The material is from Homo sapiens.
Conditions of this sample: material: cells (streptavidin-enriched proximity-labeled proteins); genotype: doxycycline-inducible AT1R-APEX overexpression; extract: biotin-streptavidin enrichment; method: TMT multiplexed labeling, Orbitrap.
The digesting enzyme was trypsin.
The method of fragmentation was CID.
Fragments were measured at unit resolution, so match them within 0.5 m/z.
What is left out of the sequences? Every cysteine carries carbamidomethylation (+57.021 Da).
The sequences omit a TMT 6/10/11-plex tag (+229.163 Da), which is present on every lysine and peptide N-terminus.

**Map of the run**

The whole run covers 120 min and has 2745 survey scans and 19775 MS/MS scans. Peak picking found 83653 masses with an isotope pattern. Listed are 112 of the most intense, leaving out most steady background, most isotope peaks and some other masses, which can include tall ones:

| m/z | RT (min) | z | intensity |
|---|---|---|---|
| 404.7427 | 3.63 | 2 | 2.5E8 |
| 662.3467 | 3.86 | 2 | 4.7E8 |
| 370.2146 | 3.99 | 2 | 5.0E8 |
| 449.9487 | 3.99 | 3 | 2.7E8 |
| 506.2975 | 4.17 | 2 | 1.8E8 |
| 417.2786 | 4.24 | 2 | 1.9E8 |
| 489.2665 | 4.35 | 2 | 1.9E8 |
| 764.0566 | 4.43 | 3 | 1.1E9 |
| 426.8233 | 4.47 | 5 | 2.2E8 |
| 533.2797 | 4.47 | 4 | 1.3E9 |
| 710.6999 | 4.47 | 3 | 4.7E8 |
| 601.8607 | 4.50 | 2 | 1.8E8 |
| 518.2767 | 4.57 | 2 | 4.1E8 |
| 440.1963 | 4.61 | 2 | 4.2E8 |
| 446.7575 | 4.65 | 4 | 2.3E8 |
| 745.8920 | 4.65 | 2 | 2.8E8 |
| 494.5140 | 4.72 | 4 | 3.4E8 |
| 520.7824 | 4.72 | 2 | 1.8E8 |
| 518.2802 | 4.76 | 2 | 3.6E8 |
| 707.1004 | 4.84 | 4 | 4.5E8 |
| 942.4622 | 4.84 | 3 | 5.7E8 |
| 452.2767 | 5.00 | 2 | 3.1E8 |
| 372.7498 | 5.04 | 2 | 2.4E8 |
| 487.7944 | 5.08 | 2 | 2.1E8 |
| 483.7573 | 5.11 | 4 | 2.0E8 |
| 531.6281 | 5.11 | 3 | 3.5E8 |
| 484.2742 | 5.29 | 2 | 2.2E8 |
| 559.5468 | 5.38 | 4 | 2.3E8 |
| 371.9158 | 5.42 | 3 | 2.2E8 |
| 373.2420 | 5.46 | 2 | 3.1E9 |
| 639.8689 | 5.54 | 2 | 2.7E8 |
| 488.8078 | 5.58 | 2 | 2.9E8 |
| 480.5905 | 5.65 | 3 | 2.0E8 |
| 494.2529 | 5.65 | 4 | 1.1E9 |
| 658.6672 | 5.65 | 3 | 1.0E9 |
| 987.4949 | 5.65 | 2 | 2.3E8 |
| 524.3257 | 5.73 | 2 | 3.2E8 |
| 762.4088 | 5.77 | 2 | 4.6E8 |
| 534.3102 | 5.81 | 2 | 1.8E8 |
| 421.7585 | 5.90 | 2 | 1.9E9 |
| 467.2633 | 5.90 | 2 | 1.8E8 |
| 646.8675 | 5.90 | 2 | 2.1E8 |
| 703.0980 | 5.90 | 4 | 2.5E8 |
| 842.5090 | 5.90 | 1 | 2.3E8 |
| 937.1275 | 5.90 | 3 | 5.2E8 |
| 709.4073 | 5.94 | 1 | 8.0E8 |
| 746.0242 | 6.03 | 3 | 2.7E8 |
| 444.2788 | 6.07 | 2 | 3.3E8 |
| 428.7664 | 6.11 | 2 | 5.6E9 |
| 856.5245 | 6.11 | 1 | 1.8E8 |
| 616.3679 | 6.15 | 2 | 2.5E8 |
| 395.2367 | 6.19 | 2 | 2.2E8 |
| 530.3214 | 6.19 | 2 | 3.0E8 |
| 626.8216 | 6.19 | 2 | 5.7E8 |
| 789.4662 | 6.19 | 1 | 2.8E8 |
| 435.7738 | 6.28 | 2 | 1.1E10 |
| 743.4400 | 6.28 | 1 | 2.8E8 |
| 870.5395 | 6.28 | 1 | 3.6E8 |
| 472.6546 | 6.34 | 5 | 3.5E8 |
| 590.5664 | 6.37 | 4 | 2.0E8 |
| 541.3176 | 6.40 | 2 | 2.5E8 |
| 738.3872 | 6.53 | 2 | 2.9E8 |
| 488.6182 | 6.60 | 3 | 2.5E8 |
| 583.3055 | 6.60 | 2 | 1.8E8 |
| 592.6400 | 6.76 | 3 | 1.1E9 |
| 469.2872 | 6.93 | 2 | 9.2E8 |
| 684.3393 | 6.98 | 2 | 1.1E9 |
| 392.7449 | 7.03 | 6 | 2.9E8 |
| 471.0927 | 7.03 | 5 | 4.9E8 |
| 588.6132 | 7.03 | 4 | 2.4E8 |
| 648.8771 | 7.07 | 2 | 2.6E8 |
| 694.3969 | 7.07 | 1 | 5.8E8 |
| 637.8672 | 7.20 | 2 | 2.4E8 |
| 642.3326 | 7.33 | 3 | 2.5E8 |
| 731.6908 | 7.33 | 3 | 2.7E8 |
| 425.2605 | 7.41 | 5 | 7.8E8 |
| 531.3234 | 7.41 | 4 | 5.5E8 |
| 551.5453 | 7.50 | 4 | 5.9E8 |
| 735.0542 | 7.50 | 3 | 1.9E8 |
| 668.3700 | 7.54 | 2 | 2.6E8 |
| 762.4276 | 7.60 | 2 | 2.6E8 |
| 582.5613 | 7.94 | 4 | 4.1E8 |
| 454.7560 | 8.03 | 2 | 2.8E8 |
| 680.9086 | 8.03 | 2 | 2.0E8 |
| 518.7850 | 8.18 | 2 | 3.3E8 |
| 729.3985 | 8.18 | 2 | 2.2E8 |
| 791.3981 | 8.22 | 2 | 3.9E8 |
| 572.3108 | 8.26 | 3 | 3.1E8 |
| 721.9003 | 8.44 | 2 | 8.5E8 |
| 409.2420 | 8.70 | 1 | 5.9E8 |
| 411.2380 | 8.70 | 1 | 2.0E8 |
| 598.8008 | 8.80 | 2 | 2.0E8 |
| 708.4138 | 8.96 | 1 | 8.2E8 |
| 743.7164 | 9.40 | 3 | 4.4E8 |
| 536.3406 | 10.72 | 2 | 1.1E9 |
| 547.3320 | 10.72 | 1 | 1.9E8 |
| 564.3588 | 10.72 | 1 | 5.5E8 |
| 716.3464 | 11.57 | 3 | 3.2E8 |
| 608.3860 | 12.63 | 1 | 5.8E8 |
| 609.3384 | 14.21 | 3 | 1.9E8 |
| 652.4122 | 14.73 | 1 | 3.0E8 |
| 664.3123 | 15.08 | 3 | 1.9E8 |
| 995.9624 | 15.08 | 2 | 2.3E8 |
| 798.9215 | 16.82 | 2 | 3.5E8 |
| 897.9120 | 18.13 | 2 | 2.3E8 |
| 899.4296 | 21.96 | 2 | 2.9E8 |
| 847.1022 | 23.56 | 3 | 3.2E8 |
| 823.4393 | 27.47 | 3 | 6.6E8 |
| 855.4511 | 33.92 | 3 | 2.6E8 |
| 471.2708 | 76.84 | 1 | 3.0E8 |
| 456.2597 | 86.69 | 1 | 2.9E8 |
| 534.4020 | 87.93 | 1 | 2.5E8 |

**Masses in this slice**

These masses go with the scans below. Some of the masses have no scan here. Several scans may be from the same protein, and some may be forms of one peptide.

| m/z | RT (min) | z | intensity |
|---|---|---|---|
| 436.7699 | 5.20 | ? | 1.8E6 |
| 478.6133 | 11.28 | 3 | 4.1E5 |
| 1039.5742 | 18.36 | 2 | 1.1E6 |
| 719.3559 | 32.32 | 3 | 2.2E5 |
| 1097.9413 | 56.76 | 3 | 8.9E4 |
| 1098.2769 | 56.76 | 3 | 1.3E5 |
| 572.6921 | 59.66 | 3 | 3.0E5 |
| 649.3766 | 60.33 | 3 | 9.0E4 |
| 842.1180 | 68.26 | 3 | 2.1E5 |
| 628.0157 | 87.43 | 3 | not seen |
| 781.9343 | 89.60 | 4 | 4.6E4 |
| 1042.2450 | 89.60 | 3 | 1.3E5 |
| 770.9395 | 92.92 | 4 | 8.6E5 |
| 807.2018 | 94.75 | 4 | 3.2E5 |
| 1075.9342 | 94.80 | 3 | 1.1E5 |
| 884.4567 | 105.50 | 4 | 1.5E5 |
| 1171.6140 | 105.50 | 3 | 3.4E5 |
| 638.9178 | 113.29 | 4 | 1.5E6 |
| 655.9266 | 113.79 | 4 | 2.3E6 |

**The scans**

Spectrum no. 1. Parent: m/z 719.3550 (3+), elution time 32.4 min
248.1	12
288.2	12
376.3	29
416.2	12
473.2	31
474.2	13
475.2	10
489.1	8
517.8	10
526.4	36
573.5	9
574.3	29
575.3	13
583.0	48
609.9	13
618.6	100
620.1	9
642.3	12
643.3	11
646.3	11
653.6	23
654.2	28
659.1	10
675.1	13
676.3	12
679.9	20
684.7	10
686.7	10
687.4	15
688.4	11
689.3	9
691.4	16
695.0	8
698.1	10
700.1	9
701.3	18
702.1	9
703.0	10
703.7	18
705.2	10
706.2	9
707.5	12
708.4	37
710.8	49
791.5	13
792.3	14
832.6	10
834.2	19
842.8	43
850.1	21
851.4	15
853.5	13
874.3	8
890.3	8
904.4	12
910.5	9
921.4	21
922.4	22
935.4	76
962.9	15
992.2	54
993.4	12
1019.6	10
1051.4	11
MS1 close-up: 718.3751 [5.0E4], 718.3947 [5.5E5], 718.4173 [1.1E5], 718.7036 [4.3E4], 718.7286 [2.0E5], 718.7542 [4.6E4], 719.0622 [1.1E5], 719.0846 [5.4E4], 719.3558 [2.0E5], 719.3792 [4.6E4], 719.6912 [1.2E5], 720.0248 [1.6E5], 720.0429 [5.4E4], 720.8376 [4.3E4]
Sequence: TTCSENELAAEFTNAIR
Certainty: 0.99
Fragment assignments: 288.2: y2, 473.2: y4, 574.3: y5, 921.4: y8, 675.1: y12^2+, 922.4: b6, 1051.4: b7, 526.4: b7^2+, 583.0: b8^2+, 618.6: b9^2+, 842.8: b13^2+, 935.4: b15^2+, 474.2: y4 M+1, 575.3: y5 M+1

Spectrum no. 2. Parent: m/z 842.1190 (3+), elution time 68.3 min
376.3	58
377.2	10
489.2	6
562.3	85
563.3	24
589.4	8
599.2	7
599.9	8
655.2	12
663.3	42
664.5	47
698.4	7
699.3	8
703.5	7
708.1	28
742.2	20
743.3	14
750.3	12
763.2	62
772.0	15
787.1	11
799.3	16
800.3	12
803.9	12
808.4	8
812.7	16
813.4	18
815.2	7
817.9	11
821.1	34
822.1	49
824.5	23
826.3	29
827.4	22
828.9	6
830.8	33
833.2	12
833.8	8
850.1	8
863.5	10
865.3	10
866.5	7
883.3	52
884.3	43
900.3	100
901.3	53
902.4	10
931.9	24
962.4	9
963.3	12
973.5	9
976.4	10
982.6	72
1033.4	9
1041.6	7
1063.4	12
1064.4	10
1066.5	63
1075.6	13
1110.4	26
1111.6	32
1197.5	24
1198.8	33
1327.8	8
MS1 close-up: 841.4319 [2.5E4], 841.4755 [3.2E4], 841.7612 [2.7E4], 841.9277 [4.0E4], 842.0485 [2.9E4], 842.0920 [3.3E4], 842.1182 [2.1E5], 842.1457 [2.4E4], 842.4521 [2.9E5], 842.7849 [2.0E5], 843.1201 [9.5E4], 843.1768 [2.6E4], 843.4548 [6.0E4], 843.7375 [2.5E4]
Sequence: CFSYLPISPTFVGYTWK
Certainty: 0.99
Fragment assignments: 376.3: y1, 562.3: y2, 663.3: y3, 826.3: y4, 883.3: y5, 982.6: y6, 1327.8: y9, 664.5: y9^2+, 708.1: y10^2+, 787.1: b4, 900.3: b5, 1110.4: b7, 1197.5: b8, 599.2: b8^2+, 698.4: b10^2+, 772.0: b11^2+, 821.1: b12^2+, 850.1: b13^2+, 931.9: b14^2+, 808.4: y4-H2O, 866.5: y5-NH3, 377.2: y1 M+1, 563.3: y2 M+1, 901.3: b5 M+1

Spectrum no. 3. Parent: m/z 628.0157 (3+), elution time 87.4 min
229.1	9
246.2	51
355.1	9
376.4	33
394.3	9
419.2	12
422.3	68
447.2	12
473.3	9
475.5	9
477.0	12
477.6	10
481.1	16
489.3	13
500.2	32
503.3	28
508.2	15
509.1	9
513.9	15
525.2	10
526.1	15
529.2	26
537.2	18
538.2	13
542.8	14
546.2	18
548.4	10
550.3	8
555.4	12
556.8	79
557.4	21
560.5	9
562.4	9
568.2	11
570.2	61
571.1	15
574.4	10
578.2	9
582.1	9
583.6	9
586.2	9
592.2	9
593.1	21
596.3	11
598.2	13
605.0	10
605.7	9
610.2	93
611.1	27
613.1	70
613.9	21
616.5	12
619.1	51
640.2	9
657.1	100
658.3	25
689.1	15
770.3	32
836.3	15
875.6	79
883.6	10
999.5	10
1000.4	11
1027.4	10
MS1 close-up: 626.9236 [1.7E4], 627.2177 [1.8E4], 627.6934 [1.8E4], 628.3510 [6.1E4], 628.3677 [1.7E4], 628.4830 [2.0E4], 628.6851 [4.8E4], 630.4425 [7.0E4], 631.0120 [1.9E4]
Sequence: CSLVFYILSPLNLN
Certainty: 0.99
Fragment assignments: 246.2: y2, 473.3: y4, 570.2: y5, 770.3: y7, 883.6: y8, 477.0: b2, 836.3: b5, 999.5: b6, 556.8: b7^2+, 613.1: b8^2+, 875.6: b13^2+, 657.1: y6 or b9^2+, 571.1: y5 M+1

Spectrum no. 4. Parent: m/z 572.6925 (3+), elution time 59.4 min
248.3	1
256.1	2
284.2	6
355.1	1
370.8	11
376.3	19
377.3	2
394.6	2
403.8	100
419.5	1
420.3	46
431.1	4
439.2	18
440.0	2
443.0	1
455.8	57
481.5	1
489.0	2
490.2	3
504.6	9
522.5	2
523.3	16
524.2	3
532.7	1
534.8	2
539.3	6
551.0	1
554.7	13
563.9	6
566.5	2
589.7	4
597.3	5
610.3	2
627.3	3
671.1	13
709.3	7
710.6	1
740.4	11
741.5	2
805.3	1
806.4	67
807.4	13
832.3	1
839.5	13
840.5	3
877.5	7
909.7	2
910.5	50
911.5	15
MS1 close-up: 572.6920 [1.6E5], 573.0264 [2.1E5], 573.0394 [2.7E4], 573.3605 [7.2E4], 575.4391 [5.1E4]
Sequence: QGVLLVAPWFK
Certainty: 0.99
Fragment assignments: 376.3: y1, 523.3: y2, 709.3: y3, 806.4: y4, 403.8: y4^2+, 877.5: y5, 439.2: y5^2+, 489.0: y6^2+, 627.3: b4, 740.4: b5, 370.8: b5^2+, 839.5: b6, 420.3: b6^2+, 910.5: b7, 455.8: b7^2+, 504.6: b8^2+, 597.3: b9^2+, 671.1: b10^2+, 377.3: y1 M+1, 524.2: y2 M+1, 741.5: b5 M+1, 807.4: y4 M+1, 840.5: b6 M+1, 911.5: b7 M+1

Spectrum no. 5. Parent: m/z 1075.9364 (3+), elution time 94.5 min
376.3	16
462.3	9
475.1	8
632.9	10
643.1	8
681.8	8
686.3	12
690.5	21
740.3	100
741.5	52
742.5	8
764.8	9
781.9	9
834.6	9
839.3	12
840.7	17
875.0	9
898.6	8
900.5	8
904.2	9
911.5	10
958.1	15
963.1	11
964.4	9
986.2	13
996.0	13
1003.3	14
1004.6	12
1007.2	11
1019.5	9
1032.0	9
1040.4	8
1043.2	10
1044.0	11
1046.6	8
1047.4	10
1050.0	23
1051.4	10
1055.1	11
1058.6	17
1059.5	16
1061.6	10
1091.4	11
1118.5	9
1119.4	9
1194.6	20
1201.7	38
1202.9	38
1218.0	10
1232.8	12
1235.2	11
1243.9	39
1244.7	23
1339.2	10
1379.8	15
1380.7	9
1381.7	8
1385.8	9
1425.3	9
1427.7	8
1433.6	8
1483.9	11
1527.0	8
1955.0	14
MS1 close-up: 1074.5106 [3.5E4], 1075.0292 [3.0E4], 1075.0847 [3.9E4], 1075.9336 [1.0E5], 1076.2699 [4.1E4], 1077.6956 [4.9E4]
Sequence: GTLQQFVDNFFQSVLAPGHAVPPAVK
Certainty: 0.99
Fragment assignments: 376.3: y1, 475.1: y2, 740.3: y5, 1201.7: y10, 1385.8: y12, 1055.1: y18^2+, 1118.5: b8, 1232.8: b9, 1379.8: b10, 690.5: b10^2+, 1527.0: b11, 1061.6: b17^2+, 1194.6: b20^2+, 1243.9: b21^2+, 741.5: y5 M+1, 1380.7: b10 M+1

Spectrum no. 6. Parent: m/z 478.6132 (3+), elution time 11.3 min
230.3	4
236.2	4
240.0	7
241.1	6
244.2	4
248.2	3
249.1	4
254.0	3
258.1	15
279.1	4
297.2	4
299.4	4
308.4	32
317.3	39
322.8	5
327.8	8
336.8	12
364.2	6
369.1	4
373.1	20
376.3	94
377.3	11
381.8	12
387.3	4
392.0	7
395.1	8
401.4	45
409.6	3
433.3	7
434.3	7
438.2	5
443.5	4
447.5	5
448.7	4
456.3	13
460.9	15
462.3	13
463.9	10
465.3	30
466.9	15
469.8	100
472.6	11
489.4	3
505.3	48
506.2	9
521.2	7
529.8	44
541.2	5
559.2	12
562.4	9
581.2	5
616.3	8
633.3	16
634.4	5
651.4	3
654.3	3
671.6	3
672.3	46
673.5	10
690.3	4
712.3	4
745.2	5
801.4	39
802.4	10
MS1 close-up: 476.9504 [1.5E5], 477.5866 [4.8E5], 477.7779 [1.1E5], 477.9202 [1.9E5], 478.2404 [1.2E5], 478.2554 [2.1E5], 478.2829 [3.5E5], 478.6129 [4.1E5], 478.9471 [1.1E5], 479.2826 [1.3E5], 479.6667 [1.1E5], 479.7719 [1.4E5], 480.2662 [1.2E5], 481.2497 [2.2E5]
Sequence: IESLEQEK
Certainty: 0.99
Fragment assignments: 376.3: y1, 505.3: y2, 633.3: y3, 317.3: y3^2+, 381.8: y4^2+, 438.2: y5^2+, 559.2: b3, 672.3: b4, 336.8: b4^2+, 801.4: b5, 401.4: b5^2+, 465.3: b6^2+, 529.8: b7^2+, 616.3: y3-NH3, 327.8: b4-H2O^2+, 456.3: b6-H2O^2+, 377.3: y1 M+1, 506.2: y2 M+1, 634.4: y3 M+1, 673.5: b4 M+1, 802.4: b5 M+1

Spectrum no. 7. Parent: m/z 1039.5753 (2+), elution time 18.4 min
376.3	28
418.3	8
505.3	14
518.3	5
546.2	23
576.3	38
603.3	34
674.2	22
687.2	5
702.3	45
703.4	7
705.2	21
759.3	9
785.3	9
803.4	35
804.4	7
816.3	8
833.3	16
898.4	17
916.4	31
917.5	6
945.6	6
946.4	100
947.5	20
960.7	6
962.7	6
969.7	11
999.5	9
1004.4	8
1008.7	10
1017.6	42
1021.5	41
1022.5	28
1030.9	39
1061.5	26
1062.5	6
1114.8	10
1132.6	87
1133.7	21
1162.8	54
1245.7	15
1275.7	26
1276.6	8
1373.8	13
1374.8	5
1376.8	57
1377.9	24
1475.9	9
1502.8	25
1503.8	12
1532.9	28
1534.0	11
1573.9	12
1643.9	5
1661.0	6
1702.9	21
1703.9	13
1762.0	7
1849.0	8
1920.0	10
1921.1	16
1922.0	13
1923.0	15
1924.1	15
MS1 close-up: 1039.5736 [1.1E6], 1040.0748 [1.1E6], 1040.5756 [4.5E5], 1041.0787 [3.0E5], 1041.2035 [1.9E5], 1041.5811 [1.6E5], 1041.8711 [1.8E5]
Sequence: STQGVTLTDLQEAEK
Certainty: 0.99
Fragment assignments: 376.3: y1, 505.3: y2, 576.3: y3, 705.2: y4, 833.3: y5, 946.4: y6, 1061.5: y7, 1162.8: y8, 1275.7: y9, 1376.8: y10, 1475.9: y11, 1532.9: y12, 1661.0: y13, 1762.0: y14, 418.3: b2, 546.2: b3, 603.3: b4, 702.3: b5, 803.4: b6, 916.4: b7, 1017.6: b8, 1132.6: b9, 1245.7: b10, 1373.8: b11, 1502.8: b12, 1573.9: b13, 1702.9: b14, 687.2: y4-H2O, 816.3: y5-NH3, 1643.9: y13-NH3, 785.3: b6-H2O, 898.4: b7-H2O, 999.5: b8-H2O, 518.3: a3, 674.2: a5, 1030.9: precursor-H2O^2+, 703.4: b5 M+1, 804.4: b6 M+1, 917.5: b7 M+1, 947.5: y6 M+1, 1062.5: y7 M+1, 1133.7: b9 M+1, 1276.6: y9 M+1, 1374.8: b11 M+1, 1377.9: y10 M+1, 1503.8: b12 M+1, 1534.0: y12 M+1, 1703.9: b14 M+1

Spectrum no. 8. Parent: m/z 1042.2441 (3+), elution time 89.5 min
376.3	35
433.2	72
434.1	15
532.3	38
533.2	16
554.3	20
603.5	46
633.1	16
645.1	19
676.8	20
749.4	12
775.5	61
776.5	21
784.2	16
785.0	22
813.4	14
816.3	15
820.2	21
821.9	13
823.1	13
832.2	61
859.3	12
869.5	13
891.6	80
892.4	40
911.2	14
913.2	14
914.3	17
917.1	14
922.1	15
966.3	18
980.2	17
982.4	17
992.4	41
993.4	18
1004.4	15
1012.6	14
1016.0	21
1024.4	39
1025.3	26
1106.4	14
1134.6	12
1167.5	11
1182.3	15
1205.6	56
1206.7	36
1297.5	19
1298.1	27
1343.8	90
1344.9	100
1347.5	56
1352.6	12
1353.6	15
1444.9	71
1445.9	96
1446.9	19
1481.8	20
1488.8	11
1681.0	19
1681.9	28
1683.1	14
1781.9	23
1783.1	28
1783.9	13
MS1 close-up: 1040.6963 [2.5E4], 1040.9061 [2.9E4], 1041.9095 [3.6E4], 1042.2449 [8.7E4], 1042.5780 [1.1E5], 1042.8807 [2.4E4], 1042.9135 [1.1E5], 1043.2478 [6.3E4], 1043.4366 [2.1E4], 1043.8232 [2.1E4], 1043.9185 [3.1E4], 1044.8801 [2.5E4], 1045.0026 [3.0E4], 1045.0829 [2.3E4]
Sequence: YVWAATAGGVFQSITPIEIDMIVGK
Certainty: 0.99
Fragment assignments: 376.3: y1, 433.2: y2, 532.3: y3, 776.5: y5, 1004.4: y7, 1343.8: y10, 1444.9: y11, 823.1: y13^2+, 749.4: b4, 992.4: b7, 1106.4: b9, 1205.6: b10, 603.5: b10^2+, 1352.6: b11, 1681.0: b14, 1781.9: b15, 1297.5: b22^2+, 775.5: b13-H2O^2+, 832.2: b14-H2O^2+, 891.6: y6 or b15^2+, 434.1: y2 M+1, 533.2: y3 M+1, 993.4: b7 M+1, 1206.7: b10 M+1, 1783.1: b15 M+1

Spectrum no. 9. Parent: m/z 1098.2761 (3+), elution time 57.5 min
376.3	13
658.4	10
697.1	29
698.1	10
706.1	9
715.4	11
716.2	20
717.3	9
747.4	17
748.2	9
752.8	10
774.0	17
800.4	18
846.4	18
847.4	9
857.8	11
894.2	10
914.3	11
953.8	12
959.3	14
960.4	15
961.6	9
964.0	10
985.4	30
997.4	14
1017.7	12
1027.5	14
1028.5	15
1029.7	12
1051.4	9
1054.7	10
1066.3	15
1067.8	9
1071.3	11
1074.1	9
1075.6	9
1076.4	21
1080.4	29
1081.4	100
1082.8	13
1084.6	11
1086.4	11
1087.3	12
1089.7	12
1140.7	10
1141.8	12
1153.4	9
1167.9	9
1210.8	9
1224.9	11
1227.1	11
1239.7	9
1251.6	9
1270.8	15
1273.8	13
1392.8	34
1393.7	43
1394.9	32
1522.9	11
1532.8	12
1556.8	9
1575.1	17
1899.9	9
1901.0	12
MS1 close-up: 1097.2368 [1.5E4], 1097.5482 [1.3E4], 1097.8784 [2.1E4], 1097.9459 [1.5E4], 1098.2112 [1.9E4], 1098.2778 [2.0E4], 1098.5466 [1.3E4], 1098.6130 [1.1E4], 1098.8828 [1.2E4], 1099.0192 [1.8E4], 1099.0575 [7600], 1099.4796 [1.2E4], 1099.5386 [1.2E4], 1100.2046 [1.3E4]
Sequence: VLGETANILETGETLEPAGAHLVLEEK selected as M+1
Certainty: 0.90
Fragment assignments: 376.3: y1, 747.4: y4, 846.4: y5, 1392.8: y11, 1076.4: y18^2+, 800.4: b6, 914.3: b7, 1027.5: b8, 1140.7: b9, 1556.8: b13, 1899.9: b16, 1251.6: b10-H2O, 1089.7: b20-H2O^2+, 748.2: y4 M+1, 847.4: y5 M+1, 1901.0: b16 M+1

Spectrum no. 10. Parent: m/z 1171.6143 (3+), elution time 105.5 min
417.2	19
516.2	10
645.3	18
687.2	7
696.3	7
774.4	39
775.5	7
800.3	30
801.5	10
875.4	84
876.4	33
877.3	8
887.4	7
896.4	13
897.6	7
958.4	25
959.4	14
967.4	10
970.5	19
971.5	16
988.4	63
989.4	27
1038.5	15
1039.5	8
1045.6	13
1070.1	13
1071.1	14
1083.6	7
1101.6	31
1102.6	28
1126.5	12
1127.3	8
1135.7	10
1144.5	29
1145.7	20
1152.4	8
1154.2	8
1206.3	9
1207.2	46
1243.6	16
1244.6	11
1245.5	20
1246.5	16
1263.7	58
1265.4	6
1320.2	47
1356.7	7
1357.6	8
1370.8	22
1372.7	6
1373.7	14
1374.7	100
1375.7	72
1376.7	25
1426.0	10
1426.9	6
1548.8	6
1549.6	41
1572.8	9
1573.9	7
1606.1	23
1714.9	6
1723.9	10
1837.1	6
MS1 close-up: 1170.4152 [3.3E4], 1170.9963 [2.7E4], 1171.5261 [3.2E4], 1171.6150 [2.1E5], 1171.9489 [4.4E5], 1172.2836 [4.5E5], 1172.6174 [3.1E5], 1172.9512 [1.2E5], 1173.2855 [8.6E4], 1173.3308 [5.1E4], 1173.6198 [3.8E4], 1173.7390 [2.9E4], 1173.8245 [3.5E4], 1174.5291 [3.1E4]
Sequence: SPSWISASVTEPLEQVEAEAALLTEEVLER
Certainty: 0.99
Fragment assignments: 417.2: y3, 516.2: y4, 645.3: y5, 774.4: y6, 875.4: y7, 988.4: y8, 1101.6: y9, 1243.6: y11, 1372.7: y12, 1572.8: y14, 1070.1: y19^2+, 687.2: b4, 800.3: b5, 887.4: b6, 958.4: b7, 1045.6: b8, 1144.5: b9, 1245.5: b10, 1374.7: b11, 1071.1: b18^2+, 1135.7: b19^2+, 1320.2: b23^2+, 1548.8: b27^2+, 970.5: y8-H2O, 1083.6: y9-H2O, 1356.7: b11-H2O, 775.5: y6 M+1, 801.5: b5 M+1, 876.4: y7 M+1, 959.4: b7 M+1, 989.4: y8 M+1, 1244.6: y11 M+1, 1246.5: b10 M+1, 1375.7: b11 M+1, 1573.9: y14 M+1

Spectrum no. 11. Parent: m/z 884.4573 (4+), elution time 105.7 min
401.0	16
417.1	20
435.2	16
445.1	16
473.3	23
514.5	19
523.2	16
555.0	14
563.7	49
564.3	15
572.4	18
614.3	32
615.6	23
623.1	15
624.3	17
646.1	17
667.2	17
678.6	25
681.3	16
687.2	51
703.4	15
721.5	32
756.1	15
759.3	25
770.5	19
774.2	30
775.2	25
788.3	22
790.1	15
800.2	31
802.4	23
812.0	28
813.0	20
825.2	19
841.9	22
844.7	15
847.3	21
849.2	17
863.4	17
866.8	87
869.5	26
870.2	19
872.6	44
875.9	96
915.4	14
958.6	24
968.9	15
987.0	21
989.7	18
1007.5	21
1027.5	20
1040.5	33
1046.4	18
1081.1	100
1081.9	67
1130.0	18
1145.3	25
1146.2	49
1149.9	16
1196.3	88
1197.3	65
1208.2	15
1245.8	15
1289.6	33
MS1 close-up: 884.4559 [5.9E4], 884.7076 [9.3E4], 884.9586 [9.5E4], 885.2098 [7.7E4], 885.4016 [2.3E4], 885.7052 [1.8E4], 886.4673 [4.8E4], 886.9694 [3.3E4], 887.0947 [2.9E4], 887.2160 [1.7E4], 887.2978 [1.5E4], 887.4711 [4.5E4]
Sequence: SPSWISASVTEPLEQVEAEAALLTEEVLER with a sodium ion in place of a proton (+21.982 Da); the site is not settled
Certainty: 0.40
Runners-up: something unlisted 0.60
Fragment assignments: 417.1: y3, 774.2: y6, 847.3: y15^2+, 1081.1: y19^2+, 1196.3: y21^2+, 1289.6: y23^2+, 687.2: b4, 800.2: b5, 958.6: b7, 1046.4: b17^2+, 1027.5: b8-H2O, 1245.8: y22^2+ or b10

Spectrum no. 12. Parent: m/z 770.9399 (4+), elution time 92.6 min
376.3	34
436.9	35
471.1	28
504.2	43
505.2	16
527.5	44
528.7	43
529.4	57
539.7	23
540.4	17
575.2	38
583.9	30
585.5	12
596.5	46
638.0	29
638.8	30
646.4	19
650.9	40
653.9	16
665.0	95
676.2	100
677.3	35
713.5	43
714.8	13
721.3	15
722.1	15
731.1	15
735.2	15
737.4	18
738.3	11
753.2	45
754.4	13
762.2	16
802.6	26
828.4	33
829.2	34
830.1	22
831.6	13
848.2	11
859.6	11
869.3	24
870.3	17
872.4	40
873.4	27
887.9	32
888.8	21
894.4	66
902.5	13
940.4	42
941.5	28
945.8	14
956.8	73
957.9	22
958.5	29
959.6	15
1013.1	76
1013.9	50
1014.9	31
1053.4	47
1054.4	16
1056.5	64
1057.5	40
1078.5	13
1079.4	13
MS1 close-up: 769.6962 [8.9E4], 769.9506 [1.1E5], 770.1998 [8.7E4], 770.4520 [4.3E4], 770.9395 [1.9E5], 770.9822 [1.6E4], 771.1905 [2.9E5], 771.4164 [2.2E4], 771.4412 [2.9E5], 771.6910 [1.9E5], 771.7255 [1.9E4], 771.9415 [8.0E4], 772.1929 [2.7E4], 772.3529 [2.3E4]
Sequence: no peptide assigned

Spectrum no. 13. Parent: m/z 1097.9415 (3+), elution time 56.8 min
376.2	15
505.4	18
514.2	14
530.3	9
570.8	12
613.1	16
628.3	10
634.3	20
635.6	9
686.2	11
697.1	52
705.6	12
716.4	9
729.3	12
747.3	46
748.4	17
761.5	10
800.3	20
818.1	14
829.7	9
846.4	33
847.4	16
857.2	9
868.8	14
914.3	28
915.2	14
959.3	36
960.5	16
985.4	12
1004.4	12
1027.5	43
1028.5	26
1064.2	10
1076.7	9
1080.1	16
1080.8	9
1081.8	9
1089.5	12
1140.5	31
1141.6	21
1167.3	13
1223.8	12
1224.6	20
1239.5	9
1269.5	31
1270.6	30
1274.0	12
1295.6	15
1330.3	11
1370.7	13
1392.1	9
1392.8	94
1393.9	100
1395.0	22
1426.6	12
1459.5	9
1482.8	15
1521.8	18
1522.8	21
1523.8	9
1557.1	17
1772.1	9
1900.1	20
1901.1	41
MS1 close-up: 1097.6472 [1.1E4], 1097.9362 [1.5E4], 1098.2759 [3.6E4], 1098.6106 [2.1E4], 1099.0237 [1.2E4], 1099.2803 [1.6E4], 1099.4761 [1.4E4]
Sequence: VLGETANILETGETLEPAGAHLVLEEK
Certainty: 0.99
Fragment assignments: 376.2: y1, 505.4: y2, 634.3: y3, 747.3: y4, 846.4: y5, 959.3: y6, 1224.6: y9, 613.1: y9^2+, 1295.6: y10, 1392.8: y11, 697.1: y11^2+, 1521.8: y12, 761.5: y12^2+, 818.1: y13^2+, 868.8: y14^2+, 1076.7: y18^2+, 1482.8: y26^2+, 628.3: b4, 729.3: b5, 800.3: b6, 914.3: b7, 1027.5: b8, 1140.5: b9, 1269.5: b10, 1370.7: b11, 829.7: b14^2+, 1900.1: b16, 1223.8: b22^2+, 1393.9: b25^2+, 1089.5: b20-H2O^2+, 1167.3: b21^2+ or y8, 748.4: y4 M+1, 847.4: y5 M+1, 915.2: b7 M+1, 960.5: y6 M+1, 1028.5: b8 M+1, 1141.6: b9 M+1, 1270.6: b10 M+1, 1522.8: y12 M+1

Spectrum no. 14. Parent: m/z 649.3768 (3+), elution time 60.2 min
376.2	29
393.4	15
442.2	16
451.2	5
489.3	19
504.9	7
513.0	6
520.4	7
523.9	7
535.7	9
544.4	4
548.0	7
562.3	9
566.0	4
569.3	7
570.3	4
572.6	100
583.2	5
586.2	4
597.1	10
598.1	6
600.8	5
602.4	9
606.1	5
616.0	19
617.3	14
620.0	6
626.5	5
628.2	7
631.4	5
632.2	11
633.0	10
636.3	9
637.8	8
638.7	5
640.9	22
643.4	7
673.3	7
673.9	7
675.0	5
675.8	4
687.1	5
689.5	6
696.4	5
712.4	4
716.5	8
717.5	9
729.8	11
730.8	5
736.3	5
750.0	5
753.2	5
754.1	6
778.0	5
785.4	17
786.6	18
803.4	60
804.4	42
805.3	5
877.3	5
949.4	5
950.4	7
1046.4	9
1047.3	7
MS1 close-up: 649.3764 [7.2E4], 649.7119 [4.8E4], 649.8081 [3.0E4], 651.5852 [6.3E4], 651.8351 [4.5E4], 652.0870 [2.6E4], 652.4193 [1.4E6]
Sequence: ILIFSPPPVGVVCYR
Certainty: 0.99
Fragment assignments: 597.1: y4, 696.4: y5, 753.2: y6, 949.4: y8, 1046.4: y9, 572.6: y10^2+, 616.0: y11^2+, 689.5: y12^2+, 569.3: b3, 716.5: b4, 803.4: b5, 785.4: b5-H2O, 1047.3: y9 M+1

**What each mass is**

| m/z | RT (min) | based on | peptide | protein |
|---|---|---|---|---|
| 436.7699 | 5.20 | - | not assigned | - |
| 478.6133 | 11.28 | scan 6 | IESLEQEK | PPP1R12A |
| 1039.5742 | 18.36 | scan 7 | STQGVTLTDLQEAEK | PPP1R12A |
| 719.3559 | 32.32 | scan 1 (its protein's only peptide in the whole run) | TTCSENELAAEFTNAIR | MCC (rests on one peptide) |
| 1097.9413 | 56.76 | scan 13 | VLGETANILETGETLEPAGAHLVLEEK | AKAP12 |
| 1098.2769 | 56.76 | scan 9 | VLGETANILETGETLEPAGAHLVLEEK selected as M+1 | AKAP12 |
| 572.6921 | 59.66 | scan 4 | QGVLLVAPWFK | SLC23A2 |
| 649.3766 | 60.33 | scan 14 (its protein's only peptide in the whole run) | ILIFSPPPVGVVCYR | DENND11 (rests on one peptide) |
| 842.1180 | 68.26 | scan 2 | CFSYLPISPTFVGYTWK | SLC23A2 |
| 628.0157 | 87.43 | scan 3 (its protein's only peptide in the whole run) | CSLVFYILSPLNLN | ARRDC1 (rests on one peptide) |
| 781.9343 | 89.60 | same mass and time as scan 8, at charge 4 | YVWAATAGGVFQSITPIEIDMIVGK | PFN2 |
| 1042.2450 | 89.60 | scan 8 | YVWAATAGGVFQSITPIEIDMIVGK | PFN2 |
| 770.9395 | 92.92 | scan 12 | not assigned | - |
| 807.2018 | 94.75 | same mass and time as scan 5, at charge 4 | GTLQQFVDNFFQSVLAPGHAVPPAVK | PLXNB2 |
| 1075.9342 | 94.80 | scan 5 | GTLQQFVDNFFQSVLAPGHAVPPAVK | PLXNB2 |
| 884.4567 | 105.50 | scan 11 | SPSWISASVTEPLEQVEAEAALLTEEVLER with a sodium ion in place of a proton (+21.982 Da) (unlocalised) (only a guess) | AKAP12, if the peptide is right |
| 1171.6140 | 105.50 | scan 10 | SPSWISASVTEPLEQVEAEAALLTEEVLER | AKAP12 |
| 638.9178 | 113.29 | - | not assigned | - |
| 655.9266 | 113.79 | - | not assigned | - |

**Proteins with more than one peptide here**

- Scans 2 and 4: 2 peptides of Solute carrier family 23 member 2 (SLC23A2, Q9UGH3). These scans cover residues 353-363 and 615-631 of its 650 residues.
- Scans 6 and 7: 2 peptides of Protein phosphatase 1 regulatory subunit 12A (PPP1R12A, O14974). These scans cover residues 334-341 and 695-709 of its 1030 residues.
- Scans 9, 10 and 13: 2 peptides of A-kinase anchor protein 12 (AKAP12, Q02952). These scans cover residues 910-939 and 1430-1456 of its 1782 residues. Scan 11 may belong here too.